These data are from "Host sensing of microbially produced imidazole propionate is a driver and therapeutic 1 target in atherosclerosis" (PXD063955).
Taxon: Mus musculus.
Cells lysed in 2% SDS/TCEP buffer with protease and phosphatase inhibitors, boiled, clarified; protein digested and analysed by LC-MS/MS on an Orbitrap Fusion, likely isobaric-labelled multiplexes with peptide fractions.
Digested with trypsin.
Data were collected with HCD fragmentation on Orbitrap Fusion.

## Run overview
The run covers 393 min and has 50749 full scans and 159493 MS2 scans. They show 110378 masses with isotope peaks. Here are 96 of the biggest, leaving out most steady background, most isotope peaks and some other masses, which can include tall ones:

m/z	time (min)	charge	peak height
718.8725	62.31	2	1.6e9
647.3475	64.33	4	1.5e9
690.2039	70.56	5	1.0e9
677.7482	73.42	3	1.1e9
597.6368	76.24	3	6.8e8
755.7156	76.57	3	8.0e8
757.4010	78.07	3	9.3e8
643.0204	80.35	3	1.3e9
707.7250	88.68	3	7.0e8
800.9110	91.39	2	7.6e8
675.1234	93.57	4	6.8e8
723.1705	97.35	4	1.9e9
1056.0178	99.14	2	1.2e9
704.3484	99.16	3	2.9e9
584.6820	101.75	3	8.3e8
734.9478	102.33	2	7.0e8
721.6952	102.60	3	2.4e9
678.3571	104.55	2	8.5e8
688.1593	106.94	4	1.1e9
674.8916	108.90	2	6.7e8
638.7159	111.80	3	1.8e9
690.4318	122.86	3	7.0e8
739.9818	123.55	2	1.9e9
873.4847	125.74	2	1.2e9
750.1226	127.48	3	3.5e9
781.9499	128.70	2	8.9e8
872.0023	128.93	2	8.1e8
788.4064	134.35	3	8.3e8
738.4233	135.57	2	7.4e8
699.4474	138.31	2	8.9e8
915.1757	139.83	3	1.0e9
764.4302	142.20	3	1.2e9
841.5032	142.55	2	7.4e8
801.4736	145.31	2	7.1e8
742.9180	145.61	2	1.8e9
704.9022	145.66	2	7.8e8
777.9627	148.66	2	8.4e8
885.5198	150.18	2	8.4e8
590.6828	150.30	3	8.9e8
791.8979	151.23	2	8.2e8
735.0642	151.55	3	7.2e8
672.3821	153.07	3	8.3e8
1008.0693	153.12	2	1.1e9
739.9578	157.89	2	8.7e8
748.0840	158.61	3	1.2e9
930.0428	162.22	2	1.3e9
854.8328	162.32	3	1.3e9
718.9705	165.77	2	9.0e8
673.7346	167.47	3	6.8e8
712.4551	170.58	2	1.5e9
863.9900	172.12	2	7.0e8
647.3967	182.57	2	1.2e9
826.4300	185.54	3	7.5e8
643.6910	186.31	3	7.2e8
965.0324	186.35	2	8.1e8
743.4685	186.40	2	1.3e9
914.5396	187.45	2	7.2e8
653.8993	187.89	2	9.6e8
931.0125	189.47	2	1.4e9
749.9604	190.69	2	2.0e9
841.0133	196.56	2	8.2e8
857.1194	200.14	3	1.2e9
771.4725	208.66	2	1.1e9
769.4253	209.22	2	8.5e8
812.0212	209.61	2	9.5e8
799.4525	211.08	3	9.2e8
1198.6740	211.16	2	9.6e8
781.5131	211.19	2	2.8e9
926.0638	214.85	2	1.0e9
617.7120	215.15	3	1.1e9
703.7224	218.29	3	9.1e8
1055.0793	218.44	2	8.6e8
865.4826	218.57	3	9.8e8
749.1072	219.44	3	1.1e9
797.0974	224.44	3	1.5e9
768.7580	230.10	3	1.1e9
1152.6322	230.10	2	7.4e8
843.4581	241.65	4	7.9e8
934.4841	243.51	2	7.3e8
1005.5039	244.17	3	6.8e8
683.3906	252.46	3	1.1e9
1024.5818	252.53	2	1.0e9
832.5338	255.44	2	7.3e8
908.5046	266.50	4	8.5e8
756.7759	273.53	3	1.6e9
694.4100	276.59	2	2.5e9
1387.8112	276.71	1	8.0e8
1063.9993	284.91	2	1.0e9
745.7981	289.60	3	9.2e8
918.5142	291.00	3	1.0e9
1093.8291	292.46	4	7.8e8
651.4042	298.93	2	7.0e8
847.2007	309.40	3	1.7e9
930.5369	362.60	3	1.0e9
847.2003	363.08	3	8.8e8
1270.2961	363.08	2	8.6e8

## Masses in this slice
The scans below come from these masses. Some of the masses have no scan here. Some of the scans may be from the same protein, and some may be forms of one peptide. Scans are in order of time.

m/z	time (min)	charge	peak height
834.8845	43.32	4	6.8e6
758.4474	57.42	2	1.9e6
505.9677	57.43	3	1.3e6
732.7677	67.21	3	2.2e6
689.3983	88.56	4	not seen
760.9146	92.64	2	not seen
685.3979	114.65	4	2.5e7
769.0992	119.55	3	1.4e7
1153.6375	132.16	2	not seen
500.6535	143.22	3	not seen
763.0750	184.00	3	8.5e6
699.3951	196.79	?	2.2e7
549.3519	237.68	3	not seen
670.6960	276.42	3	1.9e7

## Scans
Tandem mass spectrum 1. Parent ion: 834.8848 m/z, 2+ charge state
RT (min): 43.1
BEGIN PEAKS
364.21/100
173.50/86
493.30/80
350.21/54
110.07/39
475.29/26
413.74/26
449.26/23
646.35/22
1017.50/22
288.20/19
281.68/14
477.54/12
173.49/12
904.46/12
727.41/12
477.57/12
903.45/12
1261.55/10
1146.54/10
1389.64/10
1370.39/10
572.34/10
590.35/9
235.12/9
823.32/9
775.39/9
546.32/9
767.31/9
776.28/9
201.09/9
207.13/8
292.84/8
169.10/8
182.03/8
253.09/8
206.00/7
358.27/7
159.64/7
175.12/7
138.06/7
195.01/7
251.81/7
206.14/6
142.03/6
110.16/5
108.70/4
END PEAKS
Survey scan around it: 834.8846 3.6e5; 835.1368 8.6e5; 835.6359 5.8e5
Peaks accounted for: -
Candidates, best first: no confident match

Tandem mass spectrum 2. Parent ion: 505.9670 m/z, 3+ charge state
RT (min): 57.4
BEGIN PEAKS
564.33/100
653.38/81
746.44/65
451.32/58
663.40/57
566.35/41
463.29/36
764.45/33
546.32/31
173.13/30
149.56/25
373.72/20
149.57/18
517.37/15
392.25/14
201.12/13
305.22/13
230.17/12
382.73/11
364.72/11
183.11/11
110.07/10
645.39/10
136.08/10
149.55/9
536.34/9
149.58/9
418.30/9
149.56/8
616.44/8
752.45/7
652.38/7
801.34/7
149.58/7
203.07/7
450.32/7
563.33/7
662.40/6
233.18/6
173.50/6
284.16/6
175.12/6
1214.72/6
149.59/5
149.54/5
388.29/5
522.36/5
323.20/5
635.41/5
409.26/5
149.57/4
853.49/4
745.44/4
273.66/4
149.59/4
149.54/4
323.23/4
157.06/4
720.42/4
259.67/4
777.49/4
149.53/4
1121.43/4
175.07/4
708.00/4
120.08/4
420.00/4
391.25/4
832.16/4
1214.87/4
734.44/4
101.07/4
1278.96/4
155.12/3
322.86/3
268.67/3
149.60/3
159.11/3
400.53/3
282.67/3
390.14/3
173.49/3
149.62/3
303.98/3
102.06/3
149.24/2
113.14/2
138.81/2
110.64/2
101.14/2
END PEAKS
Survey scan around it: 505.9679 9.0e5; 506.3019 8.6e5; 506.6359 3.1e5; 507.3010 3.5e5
Peaks accounted for:
| m/z | ion |
|---|---|
| 451.32 | y1+ +K[TMTpro] |
| 566.35 | y2+ +D |
| 653.38 | y3+ +S |
| 752.45 | y4+ +V |
| 853.49 | y5+ +T |
| 392.25 | b1+ +[TMTpro]-S |
| 463.29 | b2+ +A |
| 564.33 | b3+ +T |
| 663.40 | b4+ +V |
| 764.45 | b5+ +T |
| 734.44 | y4-H2O+ |
| 546.32 | b3-H2O+ |
| 645.39 | b4-H2O+ |
| 746.44 | b5-H2O+ |
| 536.34 | a3+ |
| 173.13 | int. TV-CO |
| 175.07 | int. SD-CO |
| 183.11 | int. TV-H2O |
| 201.12 | int. TV |
| 203.07 | int. SD |
| 305.22 | whole tag |
Candidates, best first:
#1 [TMTpro]-SATVTVSDK[TMTpro] [99%]

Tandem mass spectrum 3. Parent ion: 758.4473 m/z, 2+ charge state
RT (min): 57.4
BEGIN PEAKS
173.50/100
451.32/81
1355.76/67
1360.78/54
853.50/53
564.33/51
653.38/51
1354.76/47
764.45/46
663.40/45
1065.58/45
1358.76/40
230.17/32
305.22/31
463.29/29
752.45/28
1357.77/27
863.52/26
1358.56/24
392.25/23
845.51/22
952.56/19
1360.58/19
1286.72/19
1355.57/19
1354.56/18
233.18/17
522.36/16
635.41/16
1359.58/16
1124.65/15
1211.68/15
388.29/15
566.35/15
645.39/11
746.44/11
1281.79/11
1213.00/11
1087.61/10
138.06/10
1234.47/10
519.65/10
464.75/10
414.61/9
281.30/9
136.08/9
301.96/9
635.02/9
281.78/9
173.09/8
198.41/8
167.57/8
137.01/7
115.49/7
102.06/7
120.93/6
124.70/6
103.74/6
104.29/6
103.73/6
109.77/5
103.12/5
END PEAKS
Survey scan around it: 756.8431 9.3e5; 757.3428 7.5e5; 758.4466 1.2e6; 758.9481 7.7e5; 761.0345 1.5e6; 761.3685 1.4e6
The same neutral mass as scan 2, at another charge and at about the same time. The peaks in common include scan 2's b3+, b4+, b5+, y1+, y2+, y3+, y4+ and y5+.
Peaks accounted for:
| m/z | ion |
|---|---|
| 451.32 | y1+ +K[TMTpro] |
| 566.35 | y2+ +D |
| 653.38 | y3+ +S |
| 752.45 | y4+ +V |
| 853.50 | y5+ +T |
| 952.56 | y6+ +V |
| 1124.65 | y8+ +AT |
| 392.25 | b1+ +[TMTpro]-S |
| 463.29 | b2+ +A |
| 564.33 | b3+ +T |
| 663.40 | b4+ +V |
| 764.45 | b5+ +T |
| 863.52 | b6+ +V |
| 1065.58 | b8+ +SD |
| 645.39 | b4-H2O+ |
| 746.44 | b5-H2O+ |
| 845.51 | b6-H2O+ |
| 635.41 | a4+ |
| 173.09 | int. AT |
| 305.22 | whole tag |
Candidates, best first:
#1 [TMTpro]-SATVTVSDK[TMTpro] [99%]

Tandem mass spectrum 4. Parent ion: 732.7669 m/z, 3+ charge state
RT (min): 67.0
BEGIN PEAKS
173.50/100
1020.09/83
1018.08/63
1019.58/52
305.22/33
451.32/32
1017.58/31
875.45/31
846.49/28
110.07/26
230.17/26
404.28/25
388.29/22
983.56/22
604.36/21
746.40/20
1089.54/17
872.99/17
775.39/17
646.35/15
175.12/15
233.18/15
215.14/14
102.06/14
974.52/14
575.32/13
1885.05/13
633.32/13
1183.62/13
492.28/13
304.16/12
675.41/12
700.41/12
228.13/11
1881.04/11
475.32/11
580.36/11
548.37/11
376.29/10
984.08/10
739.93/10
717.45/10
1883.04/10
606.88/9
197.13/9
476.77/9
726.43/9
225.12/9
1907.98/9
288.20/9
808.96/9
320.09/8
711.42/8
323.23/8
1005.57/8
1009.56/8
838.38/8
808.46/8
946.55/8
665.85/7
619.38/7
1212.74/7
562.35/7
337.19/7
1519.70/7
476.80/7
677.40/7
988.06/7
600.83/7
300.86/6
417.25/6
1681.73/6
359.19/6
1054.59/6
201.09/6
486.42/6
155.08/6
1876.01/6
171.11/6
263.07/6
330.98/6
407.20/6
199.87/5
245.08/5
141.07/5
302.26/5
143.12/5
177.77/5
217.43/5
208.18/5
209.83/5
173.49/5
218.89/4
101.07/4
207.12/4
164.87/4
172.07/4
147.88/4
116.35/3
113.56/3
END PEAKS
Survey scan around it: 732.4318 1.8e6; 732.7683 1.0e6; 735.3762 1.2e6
Peaks accounted for:
| m/z | ion |
|---|---|
| 451.32 | y1+ +K[TMTpro] |
| 580.36 | y2+ +E |
| 1212.74 | y5+ +AEK[TMTpro] |
| 606.88 | y5++ |
| 675.41 | y6++ +H |
| 739.93 | y7++ +E |
| 404.28 | b1+ +[TMTpro]-V |
| 475.32 | b2+ +A |
| 604.36 | b3+ +E |
| 717.45 | b4+ +I |
| 846.49 | b5+ +E |
| 983.56 | b6+ +H |
| 492.28 | b6++ |
| 1054.59 | b7+ +A |
| 1183.62 | b8+ +E |
| 808.46 | b9++ +K[TMTpro] |
| 872.99 | b10++ +E |
| 562.35 | y2-H2O+ |
| 376.29 | a1+ |
| 726.43 | precursor-H2O+++ |
| 102.06 | E immonium |
| 110.07 | H immonium |
| 305.22 | whole tag |
| 808.96 | b9++ iso1 |
Candidates, best first:
#1 [TMTpro]-VAEIEHAEK[TMTpro]EK[TMTpro] as its M+1 isotope [90%]

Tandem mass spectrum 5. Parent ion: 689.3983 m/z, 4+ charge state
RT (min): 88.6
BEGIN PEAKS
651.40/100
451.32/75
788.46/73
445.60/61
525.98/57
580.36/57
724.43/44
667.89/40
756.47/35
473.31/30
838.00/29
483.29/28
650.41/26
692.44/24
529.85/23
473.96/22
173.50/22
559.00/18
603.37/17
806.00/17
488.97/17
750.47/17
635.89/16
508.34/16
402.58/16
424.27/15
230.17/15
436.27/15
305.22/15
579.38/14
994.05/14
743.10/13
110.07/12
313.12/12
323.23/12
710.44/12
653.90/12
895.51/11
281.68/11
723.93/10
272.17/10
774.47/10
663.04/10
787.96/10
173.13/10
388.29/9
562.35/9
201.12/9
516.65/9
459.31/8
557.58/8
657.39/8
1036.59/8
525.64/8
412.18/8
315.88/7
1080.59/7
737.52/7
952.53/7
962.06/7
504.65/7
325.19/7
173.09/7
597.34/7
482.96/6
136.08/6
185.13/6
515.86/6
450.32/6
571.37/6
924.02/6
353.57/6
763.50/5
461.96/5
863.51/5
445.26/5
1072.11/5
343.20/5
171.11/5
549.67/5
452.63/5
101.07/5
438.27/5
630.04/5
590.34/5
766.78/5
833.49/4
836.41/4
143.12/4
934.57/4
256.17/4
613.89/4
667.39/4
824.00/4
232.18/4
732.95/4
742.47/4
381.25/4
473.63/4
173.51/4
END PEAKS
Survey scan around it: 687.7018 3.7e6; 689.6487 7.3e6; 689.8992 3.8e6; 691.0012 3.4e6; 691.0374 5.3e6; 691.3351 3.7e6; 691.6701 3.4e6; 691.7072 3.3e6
Peaks accounted for:
| m/z | ion |
|---|---|
| 451.32 | y1+ +K[TMTpro] |
| 580.36 | y2+ +E |
| 651.40 | y3+ +A |
| 750.47 | y4+ +V |
| 1080.59 | y8+ |
| 737.52 | b1+ +[TMTpro]-K[TMTpro] |
| 473.31 | b3++ +AH |
| 315.88 | b3+++ |
| 529.85 | b4++ +L |
| 353.57 | b4+++ |
| 603.37 | b5++ +M[Oxidation] |
| 402.58 | b5+++ |
| 667.89 | b6++ +E |
| 445.60 | b6+++ |
| 724.43 | b7++ +I |
| 788.46 | b8++ +Q |
| 525.98 | b8+++ |
| 838.00 | b9++ +V |
| 559.00 | b9+++ |
| 895.51 | b10++ +N[Deamidated] |
| 597.34 | b10+++ |
| 924.02 | b11++ +G |
| 952.53 | b12++ +G |
| 562.35 | y2-H2O+ |
| 281.68 | y2-H2O++ |
| 994.05 | b13-H2O++ |
| 143.12 | int. VA-CO |
| 171.11 | int. VA |
| 173.13 | int. TV-CO |
| 201.12 | int. TV |
| 101.07 | Q immonium |
| 110.07 | H immonium |
| 305.22 | whole tag |
Candidates, best first:
#1 [TMTpro]-K[TMTpro]AHLM[Oxidation]EIQVN[Deamidated]GGTVAEK[TMTpro] [99%]

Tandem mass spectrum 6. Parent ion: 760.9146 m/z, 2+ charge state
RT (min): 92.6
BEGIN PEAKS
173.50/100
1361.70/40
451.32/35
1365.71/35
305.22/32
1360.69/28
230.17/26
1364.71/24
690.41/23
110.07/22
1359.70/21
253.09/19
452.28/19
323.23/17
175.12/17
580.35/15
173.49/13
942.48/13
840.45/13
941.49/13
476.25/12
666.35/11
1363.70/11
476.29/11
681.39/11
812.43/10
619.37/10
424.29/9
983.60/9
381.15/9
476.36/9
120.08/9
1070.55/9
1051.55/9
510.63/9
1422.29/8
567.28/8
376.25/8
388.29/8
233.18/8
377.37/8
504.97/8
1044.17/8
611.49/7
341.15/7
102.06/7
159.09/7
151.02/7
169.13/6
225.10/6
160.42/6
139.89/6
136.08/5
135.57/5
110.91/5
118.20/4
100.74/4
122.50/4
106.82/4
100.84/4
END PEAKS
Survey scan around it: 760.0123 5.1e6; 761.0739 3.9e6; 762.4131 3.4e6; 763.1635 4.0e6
Peaks accounted for:
| m/z | ion |
|---|---|
| 451.32 | y1+ +K[TMTpro] |
| 840.45 | y4+ +MEE |
| 452.28 | b1+ +[TMTpro]-F |
| 681.39 | b3+ +QT |
| 812.43 | b4+ +M |
| 941.49 | b5+ +E |
| 1051.55 | y6-H2O+ |
| 424.29 | a1+ |
| 102.06 | E immonium |
| 120.08 | F immonium |
| 305.22 | whole tag |
| 942.48 | b5+ iso1 |
Candidates, best first:
#1 [TMTpro]-FQTMEEK[TMTpro] [99%]

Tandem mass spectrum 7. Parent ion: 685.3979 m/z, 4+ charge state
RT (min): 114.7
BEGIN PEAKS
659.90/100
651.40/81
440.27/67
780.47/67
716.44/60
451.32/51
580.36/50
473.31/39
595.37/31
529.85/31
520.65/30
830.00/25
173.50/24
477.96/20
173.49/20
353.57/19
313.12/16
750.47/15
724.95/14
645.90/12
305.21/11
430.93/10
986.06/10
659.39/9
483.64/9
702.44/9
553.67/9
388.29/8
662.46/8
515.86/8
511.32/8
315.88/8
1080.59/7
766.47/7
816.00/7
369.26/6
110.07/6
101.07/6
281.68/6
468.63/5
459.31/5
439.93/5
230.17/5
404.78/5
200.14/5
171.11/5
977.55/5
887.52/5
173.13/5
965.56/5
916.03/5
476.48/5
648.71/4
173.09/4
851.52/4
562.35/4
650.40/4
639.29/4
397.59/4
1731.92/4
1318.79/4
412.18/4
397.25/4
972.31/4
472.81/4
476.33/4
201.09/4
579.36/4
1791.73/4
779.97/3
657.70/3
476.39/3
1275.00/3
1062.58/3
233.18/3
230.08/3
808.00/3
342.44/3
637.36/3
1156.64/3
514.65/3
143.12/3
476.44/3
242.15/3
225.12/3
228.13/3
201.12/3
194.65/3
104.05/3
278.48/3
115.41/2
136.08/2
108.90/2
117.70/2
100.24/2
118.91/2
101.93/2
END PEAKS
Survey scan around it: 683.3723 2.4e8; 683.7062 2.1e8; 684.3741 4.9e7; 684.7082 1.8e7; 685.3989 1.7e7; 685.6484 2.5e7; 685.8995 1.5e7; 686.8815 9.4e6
Against scan 5, the neutral mass is about 16.00 Da lighter. Shared peaks include scan 5's b3+++, b4++, b4+++, y1+, y2+, y3+, y4+ and y8+. Shifted by that mass, divided by the ion's charge: scan 5's b5++ to 595.37, b5+++ to 397.25, b6++ to 659.90, b6+++ to 440.27, b7++ to 716.44.
Peaks accounted for:
| m/z | ion |
|---|---|
| 451.32 | y1+ +K[TMTpro] |
| 580.36 | y2+ +E |
| 651.40 | y3+ +A |
| 750.47 | y4+ +V |
| 851.52 | y5+ +T |
| 965.56 | y7+ +GG |
| 1080.59 | y8+ +N[Deamidated] |
| 369.26 | b1++ +[TMTpro]-K[TMTpro] |
| 404.78 | b2++ +A |
| 473.31 | b3++ +H |
| 315.88 | b3+++ |
| 529.85 | b4++ +L |
| 353.57 | b4+++ |
| 595.37 | b5++ +M |
| 397.25 | b5+++ |
| 1318.79 | b6+ +E |
| 659.90 | b6++ |
| 440.27 | b6+++ |
| 716.44 | b7++ +I |
| 477.96 | b7+++ |
| 780.47 | b8++ +Q |
| 520.65 | b8+++ |
| 830.00 | b9++ +V |
| 553.67 | b9+++ |
| 887.52 | b10++ +N[Deamidated] |
| 916.03 | b11++ +G |
| 562.35 | y2-H2O+ |
| 281.68 | y2-H2O++ |
| 1062.58 | y8-H2O+ |
| 986.06 | b13-H2O++ |
| 143.12 | int. VA-CO |
| 171.11 | int. VA |
| 173.09 | int. AE-CO |
| 173.13 | int. TV-CO |
| 201.09 | int. AE |
| 201.12 | int. TV |
| 230.08 | int. N[Deamidated]GG |
| 242.15 | int. IQ |
| 101.07 | Q immonium |
| 104.05 | M immonium |
| 110.07 | H immonium |
| 305.21 | whole tag |
| 397.59 | b5+++ iso1 |
Candidates, best first:
#1 [TMTpro]-K[TMTpro]AHLMEIQVN[Deamidated]GGTVAEK[TMTpro] [99%]

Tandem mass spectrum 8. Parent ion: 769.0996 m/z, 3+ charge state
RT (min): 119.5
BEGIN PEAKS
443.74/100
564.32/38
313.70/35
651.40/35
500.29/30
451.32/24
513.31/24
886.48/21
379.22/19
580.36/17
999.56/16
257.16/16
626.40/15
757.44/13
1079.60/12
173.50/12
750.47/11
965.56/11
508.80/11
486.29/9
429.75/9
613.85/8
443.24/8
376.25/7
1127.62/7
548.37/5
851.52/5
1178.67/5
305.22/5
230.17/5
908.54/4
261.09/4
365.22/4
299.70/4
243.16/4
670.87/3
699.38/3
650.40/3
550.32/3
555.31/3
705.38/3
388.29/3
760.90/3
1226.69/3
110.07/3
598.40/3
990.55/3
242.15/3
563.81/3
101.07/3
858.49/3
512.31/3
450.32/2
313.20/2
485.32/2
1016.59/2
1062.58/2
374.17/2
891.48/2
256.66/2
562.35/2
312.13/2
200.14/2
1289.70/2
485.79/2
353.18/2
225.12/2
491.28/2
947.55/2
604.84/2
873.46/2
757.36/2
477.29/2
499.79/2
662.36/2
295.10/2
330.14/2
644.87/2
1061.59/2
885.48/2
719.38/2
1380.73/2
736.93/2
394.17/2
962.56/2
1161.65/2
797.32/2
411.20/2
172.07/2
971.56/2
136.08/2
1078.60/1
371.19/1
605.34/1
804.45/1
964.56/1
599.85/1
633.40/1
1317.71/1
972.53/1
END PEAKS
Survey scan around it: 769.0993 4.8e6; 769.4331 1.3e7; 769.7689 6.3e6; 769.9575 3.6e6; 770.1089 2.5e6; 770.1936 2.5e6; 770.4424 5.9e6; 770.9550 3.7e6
Against scan 7, the neutral mass is about 433.29 Da lighter. Shared peaks include scan 7's y1+, y2+, y3+, y4+, y5+ and y7+. Shifted by that mass, divided by the ion's charge: scan 7's b10++ to 670.87 (b9++ here), b11++ to 699.38 (b10++ here).
Peaks accounted for:
| m/z | ion |
|---|---|
| 451.32 | y1+ +K[TMTpro] |
| 580.36 | y2+ +E |
| 651.40 | y3+ +A |
| 750.47 | y4+ +V |
| 851.52 | y5+ +T |
| 908.54 | y6+ +G |
| 965.56 | y7+ +G |
| 1079.60 | y8+ +N |
| 1178.67 | y9+ +V |
| 376.25 | b1+ +[TMTpro]-A |
| 513.31 | b2+ +H |
| 257.16 | b2++ |
| 626.40 | b3+ +L |
| 313.70 | b3++ |
| 757.44 | b4+ +M |
| 379.22 | b4++ |
| 886.48 | b5+ +E |
| 443.74 | b5++ |
| 999.56 | b6+ +I |
| 500.29 | b6++ |
| 1127.62 | b7+ +Q |
| 564.32 | b7++ |
| 1226.69 | b8+ +V |
| 613.85 | b8++ |
| 670.87 | b9++ +N |
| 699.38 | b10++ +G |
| 562.35 | y2-H2O+ |
| 633.40 | y3-H2O+ |
| 947.55 | y7-H2O+ |
| 1061.59 | y8-H2O+ |
| 1062.58 | y8-NH3+ |
| 1161.65 | y9-NH3+ |
| 1289.70 | y10-NH3+ |
| 644.87 | y10-H2O++ |
| 491.28 | b6-H2O++ |
| 555.31 | b7-H2O++ |
| 604.84 | b8-H2O++ |
| 605.34 | b8-NH3++ |
| 662.36 | b9-NH3++ |
| 1380.73 | b10-NH3+ |
| 719.38 | b11-NH3++ |
| 485.32 | a2+ |
| 598.40 | a3+ |
| 858.49 | a5+ |
| 971.56 | a6+ |
| 172.07 | int. NG |
| 242.15 | int. IQ |
| 261.09 | int. ME |
| 330.14 | int. NGGT |
| 353.18 | int. EIQ-H2O |
| 371.19 | int. EIQ |
| 374.17 | int. LME |
| 101.07 | Q immonium |
| 110.07 | H immonium |
| 305.22 | whole tag |
Candidates, best first:
#1 [TMTpro]-AHLMEIQVNGGTVAEK[TMTpro] [99%]

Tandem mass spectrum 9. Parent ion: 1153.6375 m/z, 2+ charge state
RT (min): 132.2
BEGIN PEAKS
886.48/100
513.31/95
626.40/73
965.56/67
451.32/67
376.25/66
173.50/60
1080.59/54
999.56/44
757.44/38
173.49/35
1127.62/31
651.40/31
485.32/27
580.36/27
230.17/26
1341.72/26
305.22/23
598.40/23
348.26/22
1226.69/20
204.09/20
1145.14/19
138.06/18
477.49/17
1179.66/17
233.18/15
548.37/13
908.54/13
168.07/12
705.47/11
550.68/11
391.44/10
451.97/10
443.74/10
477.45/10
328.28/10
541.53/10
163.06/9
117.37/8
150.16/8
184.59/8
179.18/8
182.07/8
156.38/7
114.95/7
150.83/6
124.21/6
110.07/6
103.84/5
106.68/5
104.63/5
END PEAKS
Against scan 8, this peptide measures about 0.98 Da heavier. The peaks in common include scan 8's b6+, b7+, b8+, y1+, y2+, y3+, y6+ and y7+. Shifted by that mass: scan 8's y8+ to 1080.59, y9+ to 1179.66.
Peaks accounted for:
| m/z | ion |
|---|---|
| 451.32 | y1+ +K[TMTpro] |
| 580.36 | y2+ +E |
| 651.40 | y3+ +A |
| 908.54 | y6+ +GTV |
| 965.56 | y7+ +G |
| 1080.59 | y8+ +N[Deamidated] |
| 1179.66 | y9+ +V |
| 376.25 | b1+ +[TMTpro]-A |
| 513.31 | b2+ +H |
| 626.40 | b3+ +L |
| 757.44 | b4+ +M |
| 886.48 | b5+ +E |
| 999.56 | b6+ +I |
| 1127.62 | b7+ +Q |
| 1226.69 | b8+ +V |
| 1341.72 | b9+ +N[Deamidated] |
| 348.26 | a1+ |
| 485.32 | a2+ |
| 598.40 | a3+ |
| 1145.14 | precursor-NH3++ |
| 110.07 | H immonium |
| 305.22 | whole tag |
Candidates, best first:
#1 [TMTpro]-AHLMEIQVN[Deamidated]GGTVAEK[TMTpro] [99%]

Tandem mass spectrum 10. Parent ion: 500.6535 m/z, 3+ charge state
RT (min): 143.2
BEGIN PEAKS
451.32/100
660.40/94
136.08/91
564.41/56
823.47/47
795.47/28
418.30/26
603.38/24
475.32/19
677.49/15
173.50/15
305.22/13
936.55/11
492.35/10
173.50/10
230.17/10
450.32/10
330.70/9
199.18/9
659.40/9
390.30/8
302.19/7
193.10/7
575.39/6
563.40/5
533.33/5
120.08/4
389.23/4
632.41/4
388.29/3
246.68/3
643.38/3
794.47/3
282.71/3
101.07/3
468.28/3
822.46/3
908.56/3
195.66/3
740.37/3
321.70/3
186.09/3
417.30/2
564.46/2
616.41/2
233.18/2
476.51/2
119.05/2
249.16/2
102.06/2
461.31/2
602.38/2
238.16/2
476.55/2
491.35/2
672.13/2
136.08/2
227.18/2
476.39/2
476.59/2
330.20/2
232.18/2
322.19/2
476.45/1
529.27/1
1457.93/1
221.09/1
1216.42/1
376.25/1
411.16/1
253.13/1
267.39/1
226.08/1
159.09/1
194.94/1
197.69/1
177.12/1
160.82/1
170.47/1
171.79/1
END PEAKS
Peaks accounted for:
| m/z | ion |
|---|---|
| 451.32 | y1+ +K[TMTpro] |
| 564.41 | y2+ +I |
| 282.71 | y2++ |
| 677.49 | y3+ +L |
| 418.30 | b1+ +[TMTpro]-I |
| 475.32 | b2+ +G |
| 603.38 | b3+ +Q |
| 660.40 | b4+ +G |
| 823.47 | b5+ +Y |
| 936.55 | b6+ +L |
| 643.38 | b4-NH3+ |
| 390.30 | a1+ |
| 575.39 | a3+ |
| 632.41 | a4+ |
| 795.47 | a5+ |
| 908.56 | a6+ |
| 186.09 | int. GQ |
| 193.10 | int. GY-CO |
| 199.18 | int. LI-CO |
| 221.09 | int. GY |
| 227.18 | int. LI |
| 101.07 | Q immonium |
| 136.08 | Y immonium |
| 305.22 | whole tag |
Candidates, best first:
#1 [TMTpro]-IGQGYLIK[TMTpro] [99%]

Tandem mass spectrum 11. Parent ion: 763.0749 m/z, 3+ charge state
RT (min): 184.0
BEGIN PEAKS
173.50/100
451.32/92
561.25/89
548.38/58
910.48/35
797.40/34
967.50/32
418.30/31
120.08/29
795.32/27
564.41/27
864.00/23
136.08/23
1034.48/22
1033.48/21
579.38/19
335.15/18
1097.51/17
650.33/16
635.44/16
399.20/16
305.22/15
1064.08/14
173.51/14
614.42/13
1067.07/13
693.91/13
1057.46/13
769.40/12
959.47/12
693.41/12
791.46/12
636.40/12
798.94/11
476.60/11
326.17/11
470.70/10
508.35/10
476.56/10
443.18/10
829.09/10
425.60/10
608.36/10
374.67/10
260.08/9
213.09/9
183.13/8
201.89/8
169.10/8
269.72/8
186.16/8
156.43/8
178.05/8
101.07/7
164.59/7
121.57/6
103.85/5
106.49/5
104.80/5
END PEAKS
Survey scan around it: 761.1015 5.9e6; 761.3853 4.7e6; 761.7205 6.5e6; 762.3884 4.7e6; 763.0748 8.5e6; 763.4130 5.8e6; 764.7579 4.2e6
Peaks accounted for:
| m/z | ion |
|---|---|
| 451.32 | y1+ +K[TMTpro] |
| 564.41 | y2+ +L |
| 635.44 | y3+ +A |
| 650.33 | b3+ +[TMTpro]-GC[Carbamidomethyl]Q |
| 797.40 | b4+ +F |
| 910.48 | b5+ +L |
| 967.50 | b6+ +G |
| 769.40 | a4+ |
| 101.07 | Q immonium |
| 120.08 | F immonium |
| 305.22 | whole tag |
Candidates, best first:
#1 [TMTpro]-GC[Carbamidomethyl]QFLGPAMQEEALK[TMTpro] [99%]

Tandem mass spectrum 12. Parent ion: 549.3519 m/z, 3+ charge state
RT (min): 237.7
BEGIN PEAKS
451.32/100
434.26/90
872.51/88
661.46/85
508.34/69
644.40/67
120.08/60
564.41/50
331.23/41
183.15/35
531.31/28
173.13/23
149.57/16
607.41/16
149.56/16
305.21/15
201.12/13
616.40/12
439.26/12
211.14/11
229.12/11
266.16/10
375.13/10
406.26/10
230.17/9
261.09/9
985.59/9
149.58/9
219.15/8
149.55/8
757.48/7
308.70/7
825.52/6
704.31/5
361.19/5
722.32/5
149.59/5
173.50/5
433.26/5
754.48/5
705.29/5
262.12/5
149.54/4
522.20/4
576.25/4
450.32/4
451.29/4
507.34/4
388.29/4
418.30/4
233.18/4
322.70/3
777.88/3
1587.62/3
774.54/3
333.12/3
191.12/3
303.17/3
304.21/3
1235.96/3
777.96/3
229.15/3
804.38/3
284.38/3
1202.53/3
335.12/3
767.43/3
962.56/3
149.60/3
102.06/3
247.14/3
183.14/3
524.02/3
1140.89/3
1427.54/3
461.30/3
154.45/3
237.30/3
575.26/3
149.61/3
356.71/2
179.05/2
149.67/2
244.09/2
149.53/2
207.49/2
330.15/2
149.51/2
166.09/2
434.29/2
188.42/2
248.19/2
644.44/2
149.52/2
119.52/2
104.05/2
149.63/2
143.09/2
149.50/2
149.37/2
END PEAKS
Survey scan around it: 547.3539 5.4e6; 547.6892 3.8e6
Peaks accounted for:
| m/z | ion |
|---|---|
| 451.32 | y1+ +K[TMTpro] |
| 564.41 | y2+ +L |
| 661.46 | y3+ +P |
| 331.23 | y3++ |
| 774.54 | y4+ +L |
| 434.26 | b1+ +[TMTpro]-E |
| 531.31 | b2+ +P |
| 644.40 | b3+ +I |
| 757.48 | b4+ +L |
| 872.51 | b5+ +D |
| 985.59 | b6+ +L |
| 434.29 | y1-NH3+ |
| 406.26 | a1+ |
| 616.40 | a3+ |
| 183.15 | int. PI-CO |
| 201.12 | int. LD-CO |
| 211.14 | int. PI |
| 229.12 | int. LD |
| 439.26 | int. PILD |
| 102.06 | E immonium |
| 305.21 | whole tag |
Candidates, best first:
#1 [TMTpro]-EPILDLPLK[TMTpro] [99%]

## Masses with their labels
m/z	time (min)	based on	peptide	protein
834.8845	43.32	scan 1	unknown	-
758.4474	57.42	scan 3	[TMTpro]-SATVTVSDK[TMTpro]	Inpp5b
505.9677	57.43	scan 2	[TMTpro]-SATVTVSDK[TMTpro]	Inpp5b
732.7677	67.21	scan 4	[TMTpro]-VAEIEHAEK[TMTpro]EK[TMTpro] as its M+1 isotope	-
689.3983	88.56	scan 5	[TMTpro]-K[TMTpro]AHLM[Oxidation]EIQVN[Deamidated]GGTVAEK[TMTpro]	Rpl3
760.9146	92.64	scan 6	[TMTpro]-FQTMEEK[TMTpro]	Rpl3
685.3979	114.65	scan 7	[TMTpro]-K[TMTpro]AHLMEIQVN[Deamidated]GGTVAEK[TMTpro]	Rpl3
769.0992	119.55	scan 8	[TMTpro]-AHLMEIQVNGGTVAEK[TMTpro]	Rpl3
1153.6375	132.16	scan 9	[TMTpro]-AHLMEIQVN[Deamidated]GGTVAEK[TMTpro]	Rpl3
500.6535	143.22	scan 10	[TMTpro]-IGQGYLIK[TMTpro]	Rpl3
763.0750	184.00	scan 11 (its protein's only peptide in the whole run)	[TMTpro]-GC[Carbamidomethyl]QFLGPAMQEEALK[TMTpro]	Rc3h1 (or a close relative) (rests on one peptide)
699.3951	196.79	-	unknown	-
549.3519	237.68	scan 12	[TMTpro]-EPILDLPLK[TMTpro]	Inpp5b
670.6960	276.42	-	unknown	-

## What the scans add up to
- Scans 2, 3 and 12: 2 peptides of Type II inositol 1,4,5-trisphosphate 5-phosphatase (Inpp5b, Q8K337). These scans cover residues 304-312 and 796-804 of its 993 residues.
- Scans 5, 6, 7, 8, 9 and 10: 4 peptides of Large ribosomal subunit protein uL3 (Rpl3, P27659). These scans cover residues 177-193, 287-294 and 379-385 of its 403 residues.